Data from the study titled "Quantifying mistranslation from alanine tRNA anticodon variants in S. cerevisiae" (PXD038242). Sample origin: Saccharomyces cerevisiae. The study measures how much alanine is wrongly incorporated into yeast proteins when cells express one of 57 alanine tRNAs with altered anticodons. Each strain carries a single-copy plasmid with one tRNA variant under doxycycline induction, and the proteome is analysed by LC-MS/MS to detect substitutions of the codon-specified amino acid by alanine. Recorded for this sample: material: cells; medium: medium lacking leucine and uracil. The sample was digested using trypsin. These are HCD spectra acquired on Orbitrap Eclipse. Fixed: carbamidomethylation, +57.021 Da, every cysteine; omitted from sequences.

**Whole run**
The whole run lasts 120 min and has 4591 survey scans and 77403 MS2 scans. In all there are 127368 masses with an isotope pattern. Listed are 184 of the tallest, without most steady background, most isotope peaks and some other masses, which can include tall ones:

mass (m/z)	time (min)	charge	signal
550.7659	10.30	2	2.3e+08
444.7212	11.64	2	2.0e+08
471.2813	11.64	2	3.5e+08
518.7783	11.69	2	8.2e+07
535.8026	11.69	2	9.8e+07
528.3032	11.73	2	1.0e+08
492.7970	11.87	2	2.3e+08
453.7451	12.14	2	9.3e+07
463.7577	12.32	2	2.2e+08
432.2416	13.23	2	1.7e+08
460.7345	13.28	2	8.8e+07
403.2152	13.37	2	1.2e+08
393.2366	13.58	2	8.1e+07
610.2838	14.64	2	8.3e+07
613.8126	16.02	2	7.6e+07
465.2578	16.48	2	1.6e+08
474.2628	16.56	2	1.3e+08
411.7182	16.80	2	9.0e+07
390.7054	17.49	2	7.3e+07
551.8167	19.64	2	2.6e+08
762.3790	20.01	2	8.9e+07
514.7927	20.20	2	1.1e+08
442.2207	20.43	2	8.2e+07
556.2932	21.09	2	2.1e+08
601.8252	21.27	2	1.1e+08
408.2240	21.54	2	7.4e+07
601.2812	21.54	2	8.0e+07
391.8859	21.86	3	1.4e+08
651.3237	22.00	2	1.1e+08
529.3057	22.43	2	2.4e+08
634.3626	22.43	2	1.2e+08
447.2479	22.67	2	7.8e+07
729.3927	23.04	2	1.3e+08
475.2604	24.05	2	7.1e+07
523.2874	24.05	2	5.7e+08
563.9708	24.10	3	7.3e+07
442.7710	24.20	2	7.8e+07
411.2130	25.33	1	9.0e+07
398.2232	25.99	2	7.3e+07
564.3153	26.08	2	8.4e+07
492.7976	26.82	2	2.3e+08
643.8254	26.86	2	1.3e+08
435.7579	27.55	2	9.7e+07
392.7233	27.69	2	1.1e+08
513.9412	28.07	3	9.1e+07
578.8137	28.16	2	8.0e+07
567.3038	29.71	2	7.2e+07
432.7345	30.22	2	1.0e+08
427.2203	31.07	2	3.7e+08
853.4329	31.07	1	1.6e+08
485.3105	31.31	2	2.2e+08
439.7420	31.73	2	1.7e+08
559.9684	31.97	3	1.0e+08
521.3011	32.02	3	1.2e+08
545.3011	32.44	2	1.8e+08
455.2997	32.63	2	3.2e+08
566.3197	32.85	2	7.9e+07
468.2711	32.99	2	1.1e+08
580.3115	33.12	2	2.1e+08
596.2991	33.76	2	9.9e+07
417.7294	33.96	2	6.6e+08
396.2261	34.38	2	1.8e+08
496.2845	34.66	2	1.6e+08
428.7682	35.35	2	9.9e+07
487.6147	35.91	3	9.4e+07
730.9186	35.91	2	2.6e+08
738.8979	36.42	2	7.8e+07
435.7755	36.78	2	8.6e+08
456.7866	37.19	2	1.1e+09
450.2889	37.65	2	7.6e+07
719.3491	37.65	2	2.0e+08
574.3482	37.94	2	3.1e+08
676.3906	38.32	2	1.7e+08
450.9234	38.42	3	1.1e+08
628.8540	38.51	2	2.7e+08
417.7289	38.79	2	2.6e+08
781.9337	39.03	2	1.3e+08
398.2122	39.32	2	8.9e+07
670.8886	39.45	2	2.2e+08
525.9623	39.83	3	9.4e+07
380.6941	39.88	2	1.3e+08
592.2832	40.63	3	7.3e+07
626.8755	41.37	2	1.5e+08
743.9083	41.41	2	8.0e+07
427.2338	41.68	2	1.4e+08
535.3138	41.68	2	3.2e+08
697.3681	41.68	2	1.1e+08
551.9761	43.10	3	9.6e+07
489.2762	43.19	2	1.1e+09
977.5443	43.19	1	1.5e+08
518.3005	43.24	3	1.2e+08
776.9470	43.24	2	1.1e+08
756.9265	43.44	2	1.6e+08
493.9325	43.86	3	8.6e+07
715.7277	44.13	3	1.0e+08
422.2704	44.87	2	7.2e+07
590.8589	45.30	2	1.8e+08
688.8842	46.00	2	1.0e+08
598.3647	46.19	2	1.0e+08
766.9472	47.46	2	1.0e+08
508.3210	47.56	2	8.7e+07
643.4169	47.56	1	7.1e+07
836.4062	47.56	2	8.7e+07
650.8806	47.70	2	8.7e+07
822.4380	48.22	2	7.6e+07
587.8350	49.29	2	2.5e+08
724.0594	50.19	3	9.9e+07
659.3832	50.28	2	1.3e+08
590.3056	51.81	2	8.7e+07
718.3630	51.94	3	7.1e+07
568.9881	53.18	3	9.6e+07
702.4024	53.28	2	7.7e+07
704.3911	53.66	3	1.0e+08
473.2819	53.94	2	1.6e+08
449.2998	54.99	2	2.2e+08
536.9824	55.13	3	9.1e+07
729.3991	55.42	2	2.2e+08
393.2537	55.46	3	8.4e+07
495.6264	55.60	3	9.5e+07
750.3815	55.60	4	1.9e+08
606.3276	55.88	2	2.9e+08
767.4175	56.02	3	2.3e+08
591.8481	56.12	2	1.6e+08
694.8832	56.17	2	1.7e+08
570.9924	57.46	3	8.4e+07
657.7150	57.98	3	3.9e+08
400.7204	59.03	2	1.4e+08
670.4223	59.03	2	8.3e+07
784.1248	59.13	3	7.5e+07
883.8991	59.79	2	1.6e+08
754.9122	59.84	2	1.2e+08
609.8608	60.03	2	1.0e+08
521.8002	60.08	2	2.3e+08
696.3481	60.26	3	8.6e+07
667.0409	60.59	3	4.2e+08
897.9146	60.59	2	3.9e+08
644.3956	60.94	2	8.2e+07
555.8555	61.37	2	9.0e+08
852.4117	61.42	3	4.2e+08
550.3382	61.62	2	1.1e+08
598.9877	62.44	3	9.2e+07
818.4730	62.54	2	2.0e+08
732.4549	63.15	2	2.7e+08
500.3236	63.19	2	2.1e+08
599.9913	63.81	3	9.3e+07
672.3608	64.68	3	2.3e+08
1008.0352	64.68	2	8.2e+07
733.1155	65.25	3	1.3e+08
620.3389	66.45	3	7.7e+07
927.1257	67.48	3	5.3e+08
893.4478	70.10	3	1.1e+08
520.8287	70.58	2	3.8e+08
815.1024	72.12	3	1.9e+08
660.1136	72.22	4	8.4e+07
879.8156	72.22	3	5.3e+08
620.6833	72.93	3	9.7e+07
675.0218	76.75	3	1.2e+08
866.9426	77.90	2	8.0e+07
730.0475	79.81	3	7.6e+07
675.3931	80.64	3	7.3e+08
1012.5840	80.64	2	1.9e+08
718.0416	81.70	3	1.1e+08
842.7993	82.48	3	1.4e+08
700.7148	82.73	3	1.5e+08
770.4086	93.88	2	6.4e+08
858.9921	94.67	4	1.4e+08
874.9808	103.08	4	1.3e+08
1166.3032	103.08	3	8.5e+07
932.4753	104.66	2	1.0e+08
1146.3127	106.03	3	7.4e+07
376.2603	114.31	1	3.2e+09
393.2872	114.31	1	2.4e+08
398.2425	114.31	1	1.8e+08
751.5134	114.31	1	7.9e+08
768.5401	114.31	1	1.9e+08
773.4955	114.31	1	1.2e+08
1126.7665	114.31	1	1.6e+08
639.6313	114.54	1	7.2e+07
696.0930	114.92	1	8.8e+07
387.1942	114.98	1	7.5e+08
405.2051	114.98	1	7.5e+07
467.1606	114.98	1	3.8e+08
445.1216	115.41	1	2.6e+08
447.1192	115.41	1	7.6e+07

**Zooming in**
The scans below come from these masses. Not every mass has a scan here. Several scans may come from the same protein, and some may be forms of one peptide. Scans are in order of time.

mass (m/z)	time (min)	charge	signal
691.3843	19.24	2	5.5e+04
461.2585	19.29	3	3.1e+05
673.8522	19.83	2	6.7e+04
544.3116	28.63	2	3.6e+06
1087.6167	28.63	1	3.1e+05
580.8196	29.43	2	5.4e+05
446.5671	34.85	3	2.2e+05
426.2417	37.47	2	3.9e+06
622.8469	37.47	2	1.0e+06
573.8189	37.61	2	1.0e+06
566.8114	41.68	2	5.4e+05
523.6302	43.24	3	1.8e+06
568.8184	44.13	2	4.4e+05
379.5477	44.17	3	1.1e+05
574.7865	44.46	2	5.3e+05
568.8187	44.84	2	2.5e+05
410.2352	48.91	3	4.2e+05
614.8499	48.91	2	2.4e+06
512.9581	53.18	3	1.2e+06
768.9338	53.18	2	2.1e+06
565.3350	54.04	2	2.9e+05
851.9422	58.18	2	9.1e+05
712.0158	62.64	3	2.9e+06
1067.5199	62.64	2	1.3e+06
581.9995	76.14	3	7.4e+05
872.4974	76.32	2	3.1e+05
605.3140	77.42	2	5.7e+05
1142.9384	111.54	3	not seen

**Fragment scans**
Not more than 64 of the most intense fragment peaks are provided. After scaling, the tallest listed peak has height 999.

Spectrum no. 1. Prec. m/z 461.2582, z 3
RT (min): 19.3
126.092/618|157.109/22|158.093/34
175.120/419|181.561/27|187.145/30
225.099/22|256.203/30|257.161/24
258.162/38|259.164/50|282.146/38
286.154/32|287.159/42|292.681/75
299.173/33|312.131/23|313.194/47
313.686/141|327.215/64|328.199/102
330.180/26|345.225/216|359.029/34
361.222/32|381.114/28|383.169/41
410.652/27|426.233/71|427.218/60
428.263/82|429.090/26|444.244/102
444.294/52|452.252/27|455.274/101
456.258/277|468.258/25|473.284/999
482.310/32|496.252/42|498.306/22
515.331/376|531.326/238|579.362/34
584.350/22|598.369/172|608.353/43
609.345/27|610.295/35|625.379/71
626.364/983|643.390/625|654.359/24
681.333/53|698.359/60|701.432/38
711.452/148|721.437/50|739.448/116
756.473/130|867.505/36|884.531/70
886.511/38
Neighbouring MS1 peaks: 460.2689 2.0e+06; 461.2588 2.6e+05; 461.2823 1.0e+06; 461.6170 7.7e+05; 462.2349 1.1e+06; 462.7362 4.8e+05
Ranking:
  ASSHLNAK[+42.0106]SVK[+42.0106]R - good, 90%
Source protein: UPF0642 protein YBL028C (YBL028C, P38202)
Fragment annotation: 126.092 immonium K(ac)-NH3; 175.120 y1; 531.326 y4; 345.225 y2; 328.199 y2-NH3; 327.215 y2-H2O; 681.333 b7; 444.294 y3; 496.252 b5; 383.169 b4; 886.511 y7; 701.432 y5; 610.295 b6; 158.093 y1-NH3; 468.258 a5; 257.161 y4-H2O(2+); 157.109 y1-H2O

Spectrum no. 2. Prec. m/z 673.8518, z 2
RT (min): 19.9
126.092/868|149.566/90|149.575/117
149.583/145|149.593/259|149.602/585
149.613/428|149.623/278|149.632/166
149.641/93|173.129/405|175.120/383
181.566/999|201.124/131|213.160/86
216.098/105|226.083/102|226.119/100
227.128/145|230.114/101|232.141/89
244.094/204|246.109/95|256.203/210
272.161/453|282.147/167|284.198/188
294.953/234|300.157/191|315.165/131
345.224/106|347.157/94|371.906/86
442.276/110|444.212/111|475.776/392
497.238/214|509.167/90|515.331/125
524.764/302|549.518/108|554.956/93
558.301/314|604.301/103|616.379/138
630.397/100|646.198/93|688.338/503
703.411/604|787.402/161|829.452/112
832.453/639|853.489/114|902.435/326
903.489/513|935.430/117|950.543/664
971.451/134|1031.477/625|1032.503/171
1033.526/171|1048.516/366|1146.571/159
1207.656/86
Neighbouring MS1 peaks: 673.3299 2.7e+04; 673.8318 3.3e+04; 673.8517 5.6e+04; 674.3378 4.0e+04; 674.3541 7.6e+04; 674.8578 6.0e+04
Ranking: unidentified

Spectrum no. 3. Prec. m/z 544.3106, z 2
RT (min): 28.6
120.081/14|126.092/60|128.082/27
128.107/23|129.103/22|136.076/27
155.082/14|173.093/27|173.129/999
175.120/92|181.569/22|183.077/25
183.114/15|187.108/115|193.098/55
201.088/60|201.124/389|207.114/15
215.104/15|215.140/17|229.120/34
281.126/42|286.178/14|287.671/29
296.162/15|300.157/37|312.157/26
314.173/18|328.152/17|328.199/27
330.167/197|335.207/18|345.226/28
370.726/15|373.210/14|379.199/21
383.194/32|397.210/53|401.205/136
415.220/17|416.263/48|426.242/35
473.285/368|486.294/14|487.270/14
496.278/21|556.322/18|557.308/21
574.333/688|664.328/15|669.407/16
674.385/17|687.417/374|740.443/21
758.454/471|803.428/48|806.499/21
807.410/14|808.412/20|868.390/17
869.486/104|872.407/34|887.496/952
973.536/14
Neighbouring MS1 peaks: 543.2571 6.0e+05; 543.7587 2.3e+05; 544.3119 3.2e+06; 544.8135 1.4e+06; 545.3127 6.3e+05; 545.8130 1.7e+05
Ranking:
  TVEALTGAK[+42.0106]R - firm, 99%
Source protein: 2-isopropylmalate synthase 2, mitochondrial (LEU9, Q12166)
Fragment annotation: 173.129 a2; 887.496 y8; 574.333 y5; 758.454 y7; 201.124 b2; 687.417 y6; 473.285 y4; 330.167 b3; 401.205 b4; 869.486 y8-H2O; 175.120 y1; 126.092 immonium K(ac)-NH3; 201.088 EA internal; 416.263 y3; 300.157 VEA internal; 229.120 VE internal; 383.194 b4-H2O; 287.671 y5(2+); 345.226 y2; 173.093 EA-CO internal; 328.199 y2-NH3; 312.157 b3-H2O; 183.077 EA-H2O internal; 740.443 y7-H2O; 557.308 y5-NH3; 496.278 b5-H2O; 556.322 y5-H2O; 335.207 y6-H2O(2+); 314.173 EAL internal; 415.220 EALT internal; 215.140 LT internal; 669.407 y6-H2O; 183.114 b2-H2O; 370.726 y7-H2O(2+); 296.162 EAL-H2O internal; 373.210 a4; 286.178 ALT internal

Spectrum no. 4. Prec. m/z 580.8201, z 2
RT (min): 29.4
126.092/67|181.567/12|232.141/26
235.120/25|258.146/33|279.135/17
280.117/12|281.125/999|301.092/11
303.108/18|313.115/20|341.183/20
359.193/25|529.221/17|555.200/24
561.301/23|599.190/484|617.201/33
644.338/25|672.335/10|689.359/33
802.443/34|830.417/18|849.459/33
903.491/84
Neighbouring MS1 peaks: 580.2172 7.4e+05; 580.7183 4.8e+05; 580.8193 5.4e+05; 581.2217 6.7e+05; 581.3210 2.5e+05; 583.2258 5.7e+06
Ranking:
  SK[+42.0106]TIQTIDGR - good, 85%
Source protein: Protein SIS1 (SIS1, P25294)
Fragment annotation: 903.491 y8; 126.092 immonium K(ac)-NH3; 802.443 y7; 689.359 y6; 258.146 b2; 232.141 y2; 359.193 b3; 561.301 y5; 341.183 b3-H2O; 672.335 y6-NH3

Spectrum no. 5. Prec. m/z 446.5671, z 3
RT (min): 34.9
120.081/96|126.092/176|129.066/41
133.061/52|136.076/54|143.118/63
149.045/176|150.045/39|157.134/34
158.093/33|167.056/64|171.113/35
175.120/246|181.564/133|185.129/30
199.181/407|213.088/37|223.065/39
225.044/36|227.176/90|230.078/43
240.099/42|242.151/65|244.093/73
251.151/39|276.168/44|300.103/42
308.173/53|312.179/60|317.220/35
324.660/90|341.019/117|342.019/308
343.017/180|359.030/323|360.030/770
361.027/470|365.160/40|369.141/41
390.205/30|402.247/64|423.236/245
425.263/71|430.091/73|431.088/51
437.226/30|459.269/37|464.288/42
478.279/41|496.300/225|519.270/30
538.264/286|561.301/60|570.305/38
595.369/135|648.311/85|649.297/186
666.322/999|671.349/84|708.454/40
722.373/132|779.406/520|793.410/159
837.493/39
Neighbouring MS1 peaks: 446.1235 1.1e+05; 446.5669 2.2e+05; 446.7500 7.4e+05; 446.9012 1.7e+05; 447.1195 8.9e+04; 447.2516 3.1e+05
Ranking:
  DQEQELVALHR - good, 90%
Source protein: Vacuolar morphogenesis protein 7 (VAM7, P32912)
Fragment annotation: 175.120 y1; 496.300 y4; 595.369 y5; 244.093 b2; 425.263 y3; 312.179 y2; 708.454 y6; 837.493 y7; 158.093 y1-NH3

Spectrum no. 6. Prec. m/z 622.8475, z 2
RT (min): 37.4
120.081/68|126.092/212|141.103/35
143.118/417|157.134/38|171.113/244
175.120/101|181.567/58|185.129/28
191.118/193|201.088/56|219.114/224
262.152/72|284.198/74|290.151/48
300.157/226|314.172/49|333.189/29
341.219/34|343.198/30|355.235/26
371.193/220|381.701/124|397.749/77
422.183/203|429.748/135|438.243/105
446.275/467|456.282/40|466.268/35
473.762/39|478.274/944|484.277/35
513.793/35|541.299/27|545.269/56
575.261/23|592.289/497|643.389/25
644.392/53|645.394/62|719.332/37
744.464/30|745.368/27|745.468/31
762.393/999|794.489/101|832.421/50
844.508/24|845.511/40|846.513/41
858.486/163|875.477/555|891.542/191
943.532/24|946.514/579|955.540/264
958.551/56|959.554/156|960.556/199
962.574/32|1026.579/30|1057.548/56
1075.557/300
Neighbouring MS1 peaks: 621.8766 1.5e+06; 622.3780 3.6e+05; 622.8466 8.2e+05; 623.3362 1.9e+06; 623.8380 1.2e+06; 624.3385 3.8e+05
Ranking:
  AFAPPK[+42.0106]M[+15.9949]VK[+42.0106]R - speculative, 35%
Source protein: 2-isopropylmalate synthase 2, mitochondrial (LEU9, Q12166), if the peptide is right
Fragment annotation: 478.274 y7(2+); 446.275 y7-CH4SO(2+); 143.118 immonium K(ac); 955.540 y7; 219.114 b2; 126.092 immonium K(ac)-NH3; 191.118 a2; 891.542 y7-CH4SO; 858.486 y6; 429.748 y6(2+); 794.489 y6-CH4SO; 175.120 y1; 397.749 y6-CH4SO(2+); 120.081 immonium F; 290.151 b3; 513.793 y8(2+); 1026.579 y8

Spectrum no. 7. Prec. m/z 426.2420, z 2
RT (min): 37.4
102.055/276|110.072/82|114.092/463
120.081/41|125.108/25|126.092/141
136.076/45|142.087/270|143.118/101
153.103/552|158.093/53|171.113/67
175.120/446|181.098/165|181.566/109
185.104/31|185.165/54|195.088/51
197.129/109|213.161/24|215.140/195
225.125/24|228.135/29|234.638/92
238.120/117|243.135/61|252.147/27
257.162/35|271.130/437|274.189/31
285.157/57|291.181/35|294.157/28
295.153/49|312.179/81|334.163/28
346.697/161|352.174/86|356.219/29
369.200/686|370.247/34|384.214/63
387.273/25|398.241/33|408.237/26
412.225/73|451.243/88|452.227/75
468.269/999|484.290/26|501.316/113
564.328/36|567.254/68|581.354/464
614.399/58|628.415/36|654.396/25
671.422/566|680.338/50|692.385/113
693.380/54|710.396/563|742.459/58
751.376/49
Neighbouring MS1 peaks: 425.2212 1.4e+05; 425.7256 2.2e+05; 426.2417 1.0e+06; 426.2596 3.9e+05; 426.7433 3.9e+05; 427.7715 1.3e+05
Ranking:
  [+42.0106]-VEIVGHR - firm, 99%
Source protein: Phosphatidylglycerol phospholipase C (PGC1, Q08959)
Fragment annotation: 468.269 y4; 369.200 y3; 710.396 y6; 581.354 y5; 114.092 a1; 175.120 y1; 271.130 b2; 102.055 immonium E; 142.087 b1; 346.697 y6-H2O(2+); 692.385 y6-H2O; 234.638 y4(2+); 451.243 y4-NH3; 352.174 y3-NH3; 110.072 immonium H; 312.179 y2; 384.214 b3; 243.135 a2; 185.165 IV-CO internal; 158.093 y1-NH3; 195.088 GH internal; 295.153 y2-NH3; 564.328 y5-NH3; 291.181 y5(2+); 356.219 a3; 294.157 VGH internal; 213.161 IV internal

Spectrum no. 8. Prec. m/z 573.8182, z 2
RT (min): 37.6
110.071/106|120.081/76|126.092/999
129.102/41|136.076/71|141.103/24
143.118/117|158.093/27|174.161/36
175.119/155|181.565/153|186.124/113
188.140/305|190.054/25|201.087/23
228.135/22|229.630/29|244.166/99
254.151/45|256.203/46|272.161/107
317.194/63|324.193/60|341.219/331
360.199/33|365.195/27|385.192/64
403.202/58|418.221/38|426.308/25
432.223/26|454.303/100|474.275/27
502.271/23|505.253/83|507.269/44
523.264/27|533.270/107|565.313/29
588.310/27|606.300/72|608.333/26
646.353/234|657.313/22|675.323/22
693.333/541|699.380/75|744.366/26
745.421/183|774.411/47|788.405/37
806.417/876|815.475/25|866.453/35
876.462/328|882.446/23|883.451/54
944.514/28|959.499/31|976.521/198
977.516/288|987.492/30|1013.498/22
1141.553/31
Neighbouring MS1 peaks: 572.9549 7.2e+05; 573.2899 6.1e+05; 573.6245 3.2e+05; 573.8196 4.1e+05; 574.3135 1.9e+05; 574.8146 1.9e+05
Ranking:
  K[+42.0106]K[+42.0106]ISTSGWR - good, 90%
Source protein: UPF0642 protein YBL028C (YBL028C, P38202)
Fragment annotation: 126.092 immonium K(ac)-NH3; 806.417 y7; 693.333 y6; 341.219 b2; 976.521 y8; 175.119 y1; 143.118 a1; 454.303 b3; 505.253 y4; 606.300 y5; 324.193 b2-NH3; 418.221 y3; 788.405 y7-H2O; 959.499 y8-NH3; 158.093 y1-NH3; 426.308 a3; 675.323 y6-H2O

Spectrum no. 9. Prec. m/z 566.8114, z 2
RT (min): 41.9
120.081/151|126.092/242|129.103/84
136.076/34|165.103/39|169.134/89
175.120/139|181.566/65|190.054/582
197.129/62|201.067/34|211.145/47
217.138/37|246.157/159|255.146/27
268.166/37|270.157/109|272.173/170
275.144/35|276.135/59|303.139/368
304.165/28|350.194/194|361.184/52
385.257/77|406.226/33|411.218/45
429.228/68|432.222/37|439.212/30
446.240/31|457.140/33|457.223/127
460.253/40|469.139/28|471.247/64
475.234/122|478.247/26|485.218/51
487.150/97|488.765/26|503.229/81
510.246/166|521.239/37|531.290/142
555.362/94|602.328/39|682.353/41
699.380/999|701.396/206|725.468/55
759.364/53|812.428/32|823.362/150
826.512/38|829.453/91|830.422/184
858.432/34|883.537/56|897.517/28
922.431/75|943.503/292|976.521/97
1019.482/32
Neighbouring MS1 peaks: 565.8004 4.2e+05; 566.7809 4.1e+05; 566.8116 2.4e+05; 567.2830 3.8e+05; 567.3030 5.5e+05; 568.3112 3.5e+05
Ranking:
  GVFQK[+42.0106]AVDAR - firm, 99%
Source protein: UPF0642 protein YBL028C (YBL028C, P38202)
Fragment annotation: 126.092 immonium K(ac)-NH3; 701.396 y6; 246.157 y2; 120.081 immonium F; 531.290 y5; 175.120 y1; 976.521 y8; 829.453 y7; 129.103 a2; 361.184 y3; 460.253 y4; 602.328 b5; 432.222 b4; 406.226 y7-H2O(2+); 812.428 y7-NH3; 446.240 FQK[+42.0106] internal; 304.165 b3; 488.765 y8(2+)

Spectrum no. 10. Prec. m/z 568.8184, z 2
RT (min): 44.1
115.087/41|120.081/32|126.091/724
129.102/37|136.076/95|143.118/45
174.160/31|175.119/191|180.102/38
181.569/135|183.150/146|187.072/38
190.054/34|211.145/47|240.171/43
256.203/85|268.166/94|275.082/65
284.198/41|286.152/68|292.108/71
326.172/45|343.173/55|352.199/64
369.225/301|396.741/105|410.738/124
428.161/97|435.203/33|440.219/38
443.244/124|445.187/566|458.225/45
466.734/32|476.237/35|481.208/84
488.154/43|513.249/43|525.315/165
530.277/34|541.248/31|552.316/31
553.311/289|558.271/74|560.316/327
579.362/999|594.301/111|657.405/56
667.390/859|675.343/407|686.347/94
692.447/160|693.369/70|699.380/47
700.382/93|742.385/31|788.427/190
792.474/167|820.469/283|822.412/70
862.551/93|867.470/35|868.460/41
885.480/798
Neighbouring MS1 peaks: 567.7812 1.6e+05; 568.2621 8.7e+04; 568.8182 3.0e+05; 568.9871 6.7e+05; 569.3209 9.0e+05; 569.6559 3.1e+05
Ranking:
  CNK[+42.0106]IPIPPR - firm, 99%
Source protein: 2-isopropylmalate synthase 2, mitochondrial (LEU9, Q12166)
Fragment annotation: 579.362 y5; 126.091 immonium K(ac)-NH3; 445.187 b3; 369.225 y3; 175.119 y1; 692.447 y6; 428.161 b3-NH3; 862.551 y7; 558.271 b4; 275.082 b2; 352.199 y3-NH3; 143.118 immonium K(ac); 530.277 a4; 541.248 b4-NH3

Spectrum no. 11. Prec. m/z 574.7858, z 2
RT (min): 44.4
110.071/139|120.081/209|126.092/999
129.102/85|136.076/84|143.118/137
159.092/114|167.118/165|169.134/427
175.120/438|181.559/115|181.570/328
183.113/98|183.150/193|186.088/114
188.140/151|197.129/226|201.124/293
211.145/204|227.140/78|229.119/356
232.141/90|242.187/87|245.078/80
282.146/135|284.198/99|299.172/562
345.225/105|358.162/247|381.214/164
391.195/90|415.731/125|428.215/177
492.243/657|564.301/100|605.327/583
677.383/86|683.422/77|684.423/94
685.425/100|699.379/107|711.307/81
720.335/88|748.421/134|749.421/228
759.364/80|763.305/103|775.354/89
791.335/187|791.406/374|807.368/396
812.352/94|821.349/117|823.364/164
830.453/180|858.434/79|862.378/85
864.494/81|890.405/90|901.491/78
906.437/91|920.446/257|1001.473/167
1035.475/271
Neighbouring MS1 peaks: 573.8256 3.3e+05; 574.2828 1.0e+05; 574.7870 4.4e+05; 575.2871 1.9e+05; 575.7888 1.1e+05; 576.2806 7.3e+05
Ranking:
  LDEWITTDR - firm, 99%
Source protein: Histone acetyltransferase ESA1 (ESA1, Q08649)
Fragment annotation: 492.243 y4; 605.327 y5; 175.120 y1; 791.406 y6; 229.119 b2; 201.124 a2; 1035.475 y8; 920.446 y7; 358.162 b3; 159.092 immonium W; 391.195 y3

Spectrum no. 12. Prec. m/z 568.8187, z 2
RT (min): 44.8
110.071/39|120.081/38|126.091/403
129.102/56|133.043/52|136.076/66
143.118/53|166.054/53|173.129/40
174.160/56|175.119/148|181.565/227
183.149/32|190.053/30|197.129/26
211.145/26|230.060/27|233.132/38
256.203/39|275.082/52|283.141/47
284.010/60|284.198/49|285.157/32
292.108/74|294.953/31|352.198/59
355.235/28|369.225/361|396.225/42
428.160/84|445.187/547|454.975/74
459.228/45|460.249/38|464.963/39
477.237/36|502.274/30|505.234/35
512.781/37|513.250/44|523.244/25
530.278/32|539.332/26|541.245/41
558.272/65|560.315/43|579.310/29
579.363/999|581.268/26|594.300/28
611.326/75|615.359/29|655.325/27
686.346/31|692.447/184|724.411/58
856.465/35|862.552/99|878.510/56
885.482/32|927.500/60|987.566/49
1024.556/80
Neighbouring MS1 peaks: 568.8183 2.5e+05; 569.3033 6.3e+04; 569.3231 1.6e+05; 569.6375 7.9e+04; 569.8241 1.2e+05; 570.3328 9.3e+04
The same precursor as scan 10. Recurring here: that scan's b2, b3, b4, y1, y3, y5, y6 and y7.
Ranking:
  CNK[+42.0106]IPIPPR - firm, 99%
Source protein: 2-isopropylmalate synthase 2, mitochondrial (LEU9, Q12166)
Fragment annotation: 579.363 y5; 445.187 b3; 126.091 immonium K(ac)-NH3; 369.225 y3; 692.447 y6; 175.119 y1; 862.552 y7; 428.160 b3-NH3; 558.272 b4; 352.198 y3-NH3; 143.118 immonium K(ac); 275.082 b2; 133.043 a1; 284.198 K[+42.0106]I internal; 541.245 b4-NH3; 256.203 K[+42.0106]I-CO internal; 183.149 IP-CO internal; 530.278 a4; 285.157 NK[+42.0106] internal; 655.325 b5; 211.145 IP internal

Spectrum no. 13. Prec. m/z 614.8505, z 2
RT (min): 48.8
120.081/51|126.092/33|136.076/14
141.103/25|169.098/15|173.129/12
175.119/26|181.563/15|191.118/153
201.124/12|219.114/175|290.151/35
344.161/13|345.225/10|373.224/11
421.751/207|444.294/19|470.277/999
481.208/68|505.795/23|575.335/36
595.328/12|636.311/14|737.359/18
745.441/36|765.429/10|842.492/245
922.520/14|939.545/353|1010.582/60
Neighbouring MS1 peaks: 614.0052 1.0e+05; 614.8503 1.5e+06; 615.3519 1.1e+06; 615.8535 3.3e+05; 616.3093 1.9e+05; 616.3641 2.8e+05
Ranking:
  AFAPPK[+42.0106]MVK[+42.0106]R - good, 90%
Source protein: 2-isopropylmalate synthase 2, mitochondrial (LEU9, Q12166)
Fragment annotation: 470.277 y7(2+); 939.545 y7; 842.492 y6; 421.751 y6(2+); 219.114 b2; 191.118 a2; 1010.582 y8; 120.081 immonium F; 575.335 y4; 745.441 y5; 290.151 b3; 126.092 immonium K(ac)-NH3; 175.119 y1; 141.103 AP-CO internal; 505.795 y8(2+); 444.294 y3; 169.098 AP internal; 922.520 y7-NH3; 595.328 PPK[+42.0106]MV internal; 373.224 y5(2+); 765.429 PPK[+42.0106]MVK[+42.0106] internal; 345.225 y2

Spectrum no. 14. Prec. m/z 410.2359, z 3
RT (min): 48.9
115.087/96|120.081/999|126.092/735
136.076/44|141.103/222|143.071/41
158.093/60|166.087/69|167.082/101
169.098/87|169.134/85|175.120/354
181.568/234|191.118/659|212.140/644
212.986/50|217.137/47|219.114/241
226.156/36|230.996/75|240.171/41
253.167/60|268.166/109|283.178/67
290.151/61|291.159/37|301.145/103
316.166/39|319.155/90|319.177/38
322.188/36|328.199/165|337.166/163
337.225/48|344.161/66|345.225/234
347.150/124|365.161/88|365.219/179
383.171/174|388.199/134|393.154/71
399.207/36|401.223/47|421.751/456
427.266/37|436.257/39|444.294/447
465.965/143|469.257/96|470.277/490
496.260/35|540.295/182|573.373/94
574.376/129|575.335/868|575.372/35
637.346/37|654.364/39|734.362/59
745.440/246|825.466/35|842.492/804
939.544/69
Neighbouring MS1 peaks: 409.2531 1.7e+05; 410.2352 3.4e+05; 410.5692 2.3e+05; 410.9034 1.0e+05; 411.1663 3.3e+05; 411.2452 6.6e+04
Same neutral mass as scan 13, at another charge and at about the same time. The peaks in common include that scan's y2, y3, y4, y5, y6, y6(2+), y7 and y7(2+).
Ranking:
  AFAPPK[+42.0106]MVK[+42.0106]R - good, 90%
Source protein: 2-isopropylmalate synthase 2, mitochondrial (LEU9, Q12166)
Fragment annotation: 120.081 immonium F; 575.335 y4; 842.492 y6; 126.092 immonium K(ac)-NH3; 191.118 a2; 470.277 y7(2+); 421.751 y6(2+); 444.294 y3; 175.120 y1; 745.440 y5; 219.114 b2; 345.225 y2; 141.103 AP-CO internal; 365.219 PPK[+42.0106] internal; 328.199 y2-NH3; 268.166 PK[+42.0106] internal; 169.098 AP internal; 939.544 y7; 290.151 b3; 158.093 y1-NH3; 401.223 K[+42.0106]MV internal; 240.171 PK[+42.0106]-CO internal; 654.364 b6; 436.257 APPK[+42.0106] internal; 316.166 FAP internal; 427.266 y3-NH3; 399.207 PK[+42.0106]M internal; 825.466 y6-NH3; 496.260 PPK[+42.0106]M internal

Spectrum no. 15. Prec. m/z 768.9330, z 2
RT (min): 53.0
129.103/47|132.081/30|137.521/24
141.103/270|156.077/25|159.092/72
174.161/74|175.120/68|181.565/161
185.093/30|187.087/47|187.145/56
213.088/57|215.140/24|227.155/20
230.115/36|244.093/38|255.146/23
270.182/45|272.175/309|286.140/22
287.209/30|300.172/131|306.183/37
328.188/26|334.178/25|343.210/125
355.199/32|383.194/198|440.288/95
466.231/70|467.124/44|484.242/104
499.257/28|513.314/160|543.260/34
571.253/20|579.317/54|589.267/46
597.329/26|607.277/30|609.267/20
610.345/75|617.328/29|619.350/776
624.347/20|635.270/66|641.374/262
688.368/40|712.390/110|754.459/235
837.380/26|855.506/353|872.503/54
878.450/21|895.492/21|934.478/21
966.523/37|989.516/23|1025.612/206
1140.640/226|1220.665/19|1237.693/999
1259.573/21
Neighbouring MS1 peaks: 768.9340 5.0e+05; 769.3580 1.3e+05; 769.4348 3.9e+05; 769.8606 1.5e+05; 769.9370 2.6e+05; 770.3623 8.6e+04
Ranking:
  IWPDK[+42.0106]TIQK[+42.0106]APR - good, 90%
Source protein: 2-isopropylmalate synthase 2, mitochondrial (LEU9, Q12166)
Fragment annotation: 1237.693 y10; 619.350 y10(2+); 855.506 y7; 272.175 y2; 641.374 y5; 754.459 y6; 1140.640 y9; 1025.612 y8; 383.194 PDK[+42.0106] internal; 513.314 y4; 300.172 b2; 343.210 y3; 712.390 y11(2+); 484.242 PDK[+42.0106]T internal; 610.345 y10-H2O(2+); 159.092 immonium W; 175.120 y1; 213.088 PD internal; 187.145 TI-CO internal; 185.093 PD-CO internal; 597.329 PDK[+42.0106]TI internal; 215.140 TI internal; 255.146 y2-NH3; 286.140 DK[+42.0106] internal; 624.347 y5-NH3; 1220.665 y10-NH3

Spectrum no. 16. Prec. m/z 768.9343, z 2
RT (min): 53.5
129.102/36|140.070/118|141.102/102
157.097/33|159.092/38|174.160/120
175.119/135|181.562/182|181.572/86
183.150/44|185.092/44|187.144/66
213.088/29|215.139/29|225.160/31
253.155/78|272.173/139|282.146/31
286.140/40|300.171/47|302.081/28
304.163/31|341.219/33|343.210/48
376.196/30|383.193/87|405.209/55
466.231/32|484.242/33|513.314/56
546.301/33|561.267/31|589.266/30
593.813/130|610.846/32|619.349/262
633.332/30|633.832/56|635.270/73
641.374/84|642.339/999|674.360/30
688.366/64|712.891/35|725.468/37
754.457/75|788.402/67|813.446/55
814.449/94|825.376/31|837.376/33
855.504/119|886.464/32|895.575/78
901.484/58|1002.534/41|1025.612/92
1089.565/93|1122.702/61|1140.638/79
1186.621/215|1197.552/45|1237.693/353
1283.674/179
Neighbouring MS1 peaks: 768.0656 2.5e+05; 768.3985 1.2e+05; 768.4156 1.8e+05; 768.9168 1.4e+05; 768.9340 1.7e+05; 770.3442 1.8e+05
The same precursor as scan 15. Shared peaks include scan 15's y4, y5, y6, y7, y8, y9, y10 and y10(2+).
Ranking:
  IWPDK[+42.0106]TIQK[+42.0106]APR - good, 90%
Source protein: 2-isopropylmalate synthase 2, mitochondrial (LEU9, Q12166)
Fragment annotation: 1237.693 y10; 619.349 y10(2+); 272.173 y2; 175.119 y1; 855.504 y7; 1025.612 y8; 383.193 PDK[+42.0106] internal; 641.374 y5; 1140.638 y9; 754.457 y6; 513.314 y4; 343.210 y3; 300.171 b2; 159.092 immonium W; 484.242 PDK[+42.0106]T internal

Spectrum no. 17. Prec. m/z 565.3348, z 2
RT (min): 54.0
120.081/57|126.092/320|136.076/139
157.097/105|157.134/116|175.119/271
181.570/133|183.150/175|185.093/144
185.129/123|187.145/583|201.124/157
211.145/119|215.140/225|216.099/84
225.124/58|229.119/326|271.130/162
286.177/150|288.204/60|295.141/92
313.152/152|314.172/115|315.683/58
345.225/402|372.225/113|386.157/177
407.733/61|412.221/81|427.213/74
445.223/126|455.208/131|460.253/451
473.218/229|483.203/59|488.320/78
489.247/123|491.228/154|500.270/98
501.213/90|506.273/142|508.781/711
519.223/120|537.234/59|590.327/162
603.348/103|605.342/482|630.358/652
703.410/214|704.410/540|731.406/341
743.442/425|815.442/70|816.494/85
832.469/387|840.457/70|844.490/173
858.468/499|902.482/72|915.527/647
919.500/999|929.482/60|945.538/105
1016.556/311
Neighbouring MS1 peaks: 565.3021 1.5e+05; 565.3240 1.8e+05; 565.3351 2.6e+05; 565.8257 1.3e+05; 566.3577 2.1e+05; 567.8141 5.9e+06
Ranking:
  LAEILSINTR - firm, 99%
Source protein: Histone acetyltransferase ESA1 (ESA1, Q08649)
Fragment annotation: 175.119 y1; 703.410 y6; 590.327 y5; 286.177 a3; 185.129 b2; 157.134 a2; 314.172 b3; 945.538 y8; 816.494 y7

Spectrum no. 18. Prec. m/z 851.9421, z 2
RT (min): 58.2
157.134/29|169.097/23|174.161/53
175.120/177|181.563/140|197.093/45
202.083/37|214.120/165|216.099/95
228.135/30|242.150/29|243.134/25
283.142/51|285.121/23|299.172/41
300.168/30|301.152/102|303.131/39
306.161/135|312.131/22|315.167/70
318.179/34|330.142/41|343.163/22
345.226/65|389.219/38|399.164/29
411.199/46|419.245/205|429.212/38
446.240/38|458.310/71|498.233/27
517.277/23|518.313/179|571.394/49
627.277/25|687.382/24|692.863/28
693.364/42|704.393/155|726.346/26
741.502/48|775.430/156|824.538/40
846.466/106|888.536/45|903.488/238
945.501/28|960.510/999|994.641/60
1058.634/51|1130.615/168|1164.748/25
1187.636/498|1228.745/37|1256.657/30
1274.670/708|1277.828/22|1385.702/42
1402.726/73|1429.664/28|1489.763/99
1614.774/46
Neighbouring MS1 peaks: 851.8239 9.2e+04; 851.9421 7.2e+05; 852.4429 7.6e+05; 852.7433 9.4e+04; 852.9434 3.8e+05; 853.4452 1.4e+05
Ranking:
  VNSQSGK[+42.0106]GGAAWVIMR - firm, 99%
Source protein: 2-isopropylmalate synthase 2, mitochondrial (LEU9, Q12166)
Fragment annotation: 960.510 y9; 1274.670 y12; 1187.636 y11; 903.488 y8; 419.245 y3; 518.313 y4; 175.120 y1; 1130.615 y10; 214.120 b2; 775.430 y6; 704.393 y5; 306.161 y2; 846.466 y7; 301.152 b3; 1489.763 y14; 216.099 SQ internal; 1402.726 y13; 315.167 SGK[+42.0106] internal; 283.142 b3-H2O; 411.199 b4-H2O; 197.093 b2-NH3; 693.364 y13-H2O(2+) M+1; 1385.702 y13-NH3; 330.142 NSQ internal; 303.131 SQS internal; 429.212 b4; 202.083 NS internal; 228.135 GK[+42.0106] internal; 1256.657 y12-H2O; 692.863 y13-H2O(2+); 498.233 b5-H2O; 726.346 b7-NH3; 285.121 SQS-H2O internal; 312.131 NSQ-H2O internal

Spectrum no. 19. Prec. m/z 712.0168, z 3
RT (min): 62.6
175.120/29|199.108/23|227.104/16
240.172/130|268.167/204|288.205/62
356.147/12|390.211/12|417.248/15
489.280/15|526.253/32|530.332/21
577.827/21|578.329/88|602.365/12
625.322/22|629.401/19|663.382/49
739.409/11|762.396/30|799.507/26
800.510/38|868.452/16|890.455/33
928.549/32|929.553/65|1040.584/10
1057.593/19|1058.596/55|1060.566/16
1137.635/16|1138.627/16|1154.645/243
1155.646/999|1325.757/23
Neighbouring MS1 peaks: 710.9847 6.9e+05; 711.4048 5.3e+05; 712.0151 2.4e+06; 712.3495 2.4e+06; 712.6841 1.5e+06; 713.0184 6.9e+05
Ranking:
  YAVENAPDDVGIQCLVQSR - good, 90%
Source protein: 2-isopropylmalate synthase 2, mitochondrial (LEU9, Q12166)
Fragment annotation: 890.455 y7; 762.396 y6; 175.120 y1; 1060.566 y9; 489.280 y4; 602.365 y5; 390.211 y3

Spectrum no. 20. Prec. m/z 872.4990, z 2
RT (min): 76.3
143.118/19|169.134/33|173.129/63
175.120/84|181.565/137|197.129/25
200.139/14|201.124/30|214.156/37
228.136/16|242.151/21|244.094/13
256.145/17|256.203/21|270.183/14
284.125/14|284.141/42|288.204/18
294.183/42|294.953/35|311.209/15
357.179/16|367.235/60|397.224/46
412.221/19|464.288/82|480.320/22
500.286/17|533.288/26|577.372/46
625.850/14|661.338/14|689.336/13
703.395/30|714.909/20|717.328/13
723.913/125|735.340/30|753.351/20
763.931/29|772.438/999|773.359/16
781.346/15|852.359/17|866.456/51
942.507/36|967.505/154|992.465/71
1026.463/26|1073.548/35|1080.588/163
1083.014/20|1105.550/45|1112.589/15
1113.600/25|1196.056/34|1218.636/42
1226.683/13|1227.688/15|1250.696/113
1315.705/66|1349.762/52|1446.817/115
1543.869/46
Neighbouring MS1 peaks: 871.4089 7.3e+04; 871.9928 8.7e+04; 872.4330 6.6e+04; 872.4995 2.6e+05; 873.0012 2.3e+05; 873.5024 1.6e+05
Ranking:
  SIPPVK[+42.0106]LTYK[+42.0106]NMLR - good, 90%
Source protein: 2-isopropylmalate synthase 2, mitochondrial (LEU9, Q12166)
Fragment annotation: 772.438 y12(2+); 1080.588 y8; 967.505 y7; 723.913 y11(2+); 1446.817 y11; 1250.696 y9; 175.120 y1; 464.288 PPVK[+42.0106] internal; 173.129 a2; 367.235 PVK[+42.0106] internal; 1349.762 y10; 866.456 y6; 1543.869 y12; 577.372 PPVK[+42.0106]L internal; 294.183 PPV internal; 169.134 PV-CO internal; 201.124 b2; 703.395 y5; 763.931 y12-NH3(2+); 533.288 y4; 197.129 PV internal; 480.320 PVK[+42.0106]L internal; 714.909 y11-H2O(2+); 143.118 immonium K(ac); 288.204 y2; 625.850 y9(2+); 270.183 a3

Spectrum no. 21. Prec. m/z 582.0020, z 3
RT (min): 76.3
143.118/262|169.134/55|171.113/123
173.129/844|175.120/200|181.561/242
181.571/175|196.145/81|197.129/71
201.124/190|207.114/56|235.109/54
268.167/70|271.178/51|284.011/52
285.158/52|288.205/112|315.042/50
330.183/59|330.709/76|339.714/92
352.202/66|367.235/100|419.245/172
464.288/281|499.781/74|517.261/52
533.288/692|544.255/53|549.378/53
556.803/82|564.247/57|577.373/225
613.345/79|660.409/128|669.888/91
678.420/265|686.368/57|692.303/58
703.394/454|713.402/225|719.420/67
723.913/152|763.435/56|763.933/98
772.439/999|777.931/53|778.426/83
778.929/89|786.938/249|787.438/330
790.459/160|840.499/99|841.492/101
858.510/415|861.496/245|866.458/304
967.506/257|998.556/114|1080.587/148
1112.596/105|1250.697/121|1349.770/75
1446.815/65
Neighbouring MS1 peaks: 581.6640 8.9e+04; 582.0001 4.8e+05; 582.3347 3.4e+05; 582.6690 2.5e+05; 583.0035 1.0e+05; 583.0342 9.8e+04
The same neutral mass as scan 20, at another charge and at about the same time. Recurring here: scan 20's y6, y7, y8, y9, y10, y11, y11(2+) and y12(2+).
Ranking:
  SIPPVK[+42.0106]LTYK[+42.0106]NMLR - good, 90%
Source protein: 2-isopropylmalate synthase 2, mitochondrial (LEU9, Q12166)
Fragment annotation: 772.439 y12(2+); 173.129 a2; 533.288 y4; 703.394 y5; 866.458 y6; 464.288 PPVK[+42.0106] internal; 678.420 PPVK[+42.0106]LT internal; 143.118 immonium K(ac); 967.506 y7; 577.373 PPVK[+42.0106]L internal; 175.120 y1; 201.124 b2; 419.245 y3; 723.913 y11(2+); 1080.587 y8; 1250.697 y9; 288.205 y2; 367.235 PVK[+42.0106] internal; 763.933 y12-NH3(2+); 1349.770 y10; 197.129 PV internal; 352.202 y5(2+); 1446.815 y11; 686.368 y5-NH3; 763.435 y12-H2O(2+); 169.134 PV-CO internal; 285.158 K[+42.0106]N internal; 271.178 y2-NH3

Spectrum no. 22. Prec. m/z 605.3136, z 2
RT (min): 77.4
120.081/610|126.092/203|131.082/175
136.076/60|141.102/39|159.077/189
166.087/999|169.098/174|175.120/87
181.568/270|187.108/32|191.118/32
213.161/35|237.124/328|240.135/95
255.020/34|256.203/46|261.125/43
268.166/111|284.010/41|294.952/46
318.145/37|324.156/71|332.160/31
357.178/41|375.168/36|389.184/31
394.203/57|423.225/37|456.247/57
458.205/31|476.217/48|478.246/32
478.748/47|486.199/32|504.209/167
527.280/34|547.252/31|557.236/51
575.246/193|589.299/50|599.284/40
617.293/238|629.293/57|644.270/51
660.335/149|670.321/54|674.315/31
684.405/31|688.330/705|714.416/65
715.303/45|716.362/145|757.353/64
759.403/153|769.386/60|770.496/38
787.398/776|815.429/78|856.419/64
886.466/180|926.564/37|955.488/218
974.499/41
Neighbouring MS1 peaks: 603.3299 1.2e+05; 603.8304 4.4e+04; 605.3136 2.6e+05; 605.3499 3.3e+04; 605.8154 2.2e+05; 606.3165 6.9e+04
Ranking:
  APYGGELVVSAF - firm, 99%
Source protein: 2-isopropylmalate synthase 2, mitochondrial (LEU9, Q12166)
Fragment annotation: 166.087 y1; 787.398 b8; 688.330 b7; 120.081 immonium F; 237.124 y2; 617.293 PYGGEL internal; 955.488 b10-H2O; 575.246 b6; 159.077 SA internal; 886.466 b9; 131.082 SA-CO internal; 169.098 b2; 504.209 PYGGE internal; 759.403 a8; 660.335 a7; 324.156 y3; 136.076 immonium Y; 769.386 b8-H2O; 670.321 b7-H2O; 557.236 b6-H2O; 261.125 PY internal; 357.178 GGEL internal; 141.102 a2; 423.225 y4; 318.145 PYG internal; 375.168 PYGG internal; 213.161 LV internal; 187.108 VS internal; 389.184 b4; 332.160 b3; 547.252 a6

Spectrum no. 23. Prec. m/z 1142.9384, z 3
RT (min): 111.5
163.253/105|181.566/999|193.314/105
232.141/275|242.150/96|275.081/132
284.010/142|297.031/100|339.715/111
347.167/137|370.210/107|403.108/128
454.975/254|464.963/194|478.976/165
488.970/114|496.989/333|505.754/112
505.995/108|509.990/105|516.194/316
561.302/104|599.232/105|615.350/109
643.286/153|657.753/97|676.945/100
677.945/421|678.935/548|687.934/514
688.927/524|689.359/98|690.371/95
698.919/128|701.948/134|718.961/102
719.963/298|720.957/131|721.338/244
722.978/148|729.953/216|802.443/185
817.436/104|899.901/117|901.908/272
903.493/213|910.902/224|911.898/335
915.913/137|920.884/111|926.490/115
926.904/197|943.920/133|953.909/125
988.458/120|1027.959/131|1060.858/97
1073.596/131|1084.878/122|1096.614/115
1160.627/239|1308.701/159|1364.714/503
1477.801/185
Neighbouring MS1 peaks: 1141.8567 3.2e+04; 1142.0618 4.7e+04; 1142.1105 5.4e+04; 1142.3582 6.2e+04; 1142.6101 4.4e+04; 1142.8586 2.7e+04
Ranking:
  DGDDLIYTLPLSFK[+42.0106]ESLLGFSK[+42.0106]TIQTIDGR - speculative, 35%
Source protein: Protein SIS1 (SIS1, P25294), if the peptide is right
Fragment annotation: 1364.714 y12; 516.194 b5; 232.141 y2; 1160.627 y10; 903.493 y8; 802.443 y7; 1477.801 y13; 347.167 y3; 1073.596 y9; 403.108 b4; 988.458 b9-H2O; 615.350 PLSFK[+42.0106] internal; 561.302 y5; 689.359 y6

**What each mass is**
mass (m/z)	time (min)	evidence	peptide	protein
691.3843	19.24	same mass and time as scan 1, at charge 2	ASSHLNAK[+42.0106]SVK[+42.0106]R	YBL028C
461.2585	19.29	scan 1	ASSHLNAK[+42.0106]SVK[+42.0106]R	YBL028C
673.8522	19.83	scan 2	unassigned	-
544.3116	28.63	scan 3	TVEALTGAK[+42.0106]R	LEU9
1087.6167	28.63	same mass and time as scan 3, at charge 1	TVEALTGAK[+42.0106]R	LEU9
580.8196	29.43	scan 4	SK[+42.0106]TIQTIDGR	SIS1
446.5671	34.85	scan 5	DQEQELVALHR	VAM7
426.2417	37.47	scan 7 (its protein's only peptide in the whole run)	[+42.0106]-VEIVGHR	PGC1 (rests on one peptide)
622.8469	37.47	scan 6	AFAPPK[+42.0106]M[+15.9949]VK[+42.0106]R (only a guess)	LEU9, if the peptide is right
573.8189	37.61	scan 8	K[+42.0106]K[+42.0106]ISTSGWR	YBL028C
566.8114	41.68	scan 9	GVFQK[+42.0106]AVDAR	YBL028C
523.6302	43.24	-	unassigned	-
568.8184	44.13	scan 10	CNK[+42.0106]IPIPPR	LEU9
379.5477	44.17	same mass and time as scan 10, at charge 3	CNK[+42.0106]IPIPPR	LEU9
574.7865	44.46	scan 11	LDEWITTDR	ESA1
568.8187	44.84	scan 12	CNK[+42.0106]IPIPPR	LEU9
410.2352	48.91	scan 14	AFAPPK[+42.0106]MVK[+42.0106]R	LEU9
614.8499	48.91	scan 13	AFAPPK[+42.0106]MVK[+42.0106]R	LEU9
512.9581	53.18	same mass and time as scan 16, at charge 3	IWPDK[+42.0106]TIQK[+42.0106]APR	LEU9
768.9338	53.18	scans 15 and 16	IWPDK[+42.0106]TIQK[+42.0106]APR	LEU9
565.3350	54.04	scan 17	LAEILSINTR	ESA1
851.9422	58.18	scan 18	VNSQSGK[+42.0106]GGAAWVIMR	LEU9
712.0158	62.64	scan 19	YAVENAPDDVGIQCLVQSR	LEU9
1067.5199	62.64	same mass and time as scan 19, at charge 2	YAVENAPDDVGIQCLVQSR	LEU9
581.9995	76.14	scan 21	SIPPVK[+42.0106]LTYK[+42.0106]NMLR	LEU9
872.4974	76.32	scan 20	SIPPVK[+42.0106]LTYK[+42.0106]NMLR	LEU9
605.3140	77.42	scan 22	APYGGELVVSAF	LEU9
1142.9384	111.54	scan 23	DGDDLIYTLPLSFK[+42.0106]ESLLGFSK[+42.0106]TIQTIDGR (only a guess)	SIS1, if the peptide is right

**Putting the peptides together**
- Scans 1, 8 and 9: 3 peptides of UPF0642 protein YBL028C (YBL028C, P38202). These scans cover residues 7-18, 20-29 and 73-81 of its 106 residues.
- Scans 3, 10, 12, 13, 14, 15, 16, 18, 19, 20, 21 and 22: 8 peptides of 2-isopropylmalate synthase 2, mitochondrial (LEU9, Q12166). These scans cover residues 19-32, 40-61, 115-133, 140-149, 344-364 and 412-427 of its 604 residues. Scan 6 may belong here too.
- Scans 11 and 17: 2 peptides of Histone acetyltransferase ESA1 (ESA1, Q08649). These scans cover residues 37-46 and 63-71 of its 445 residues.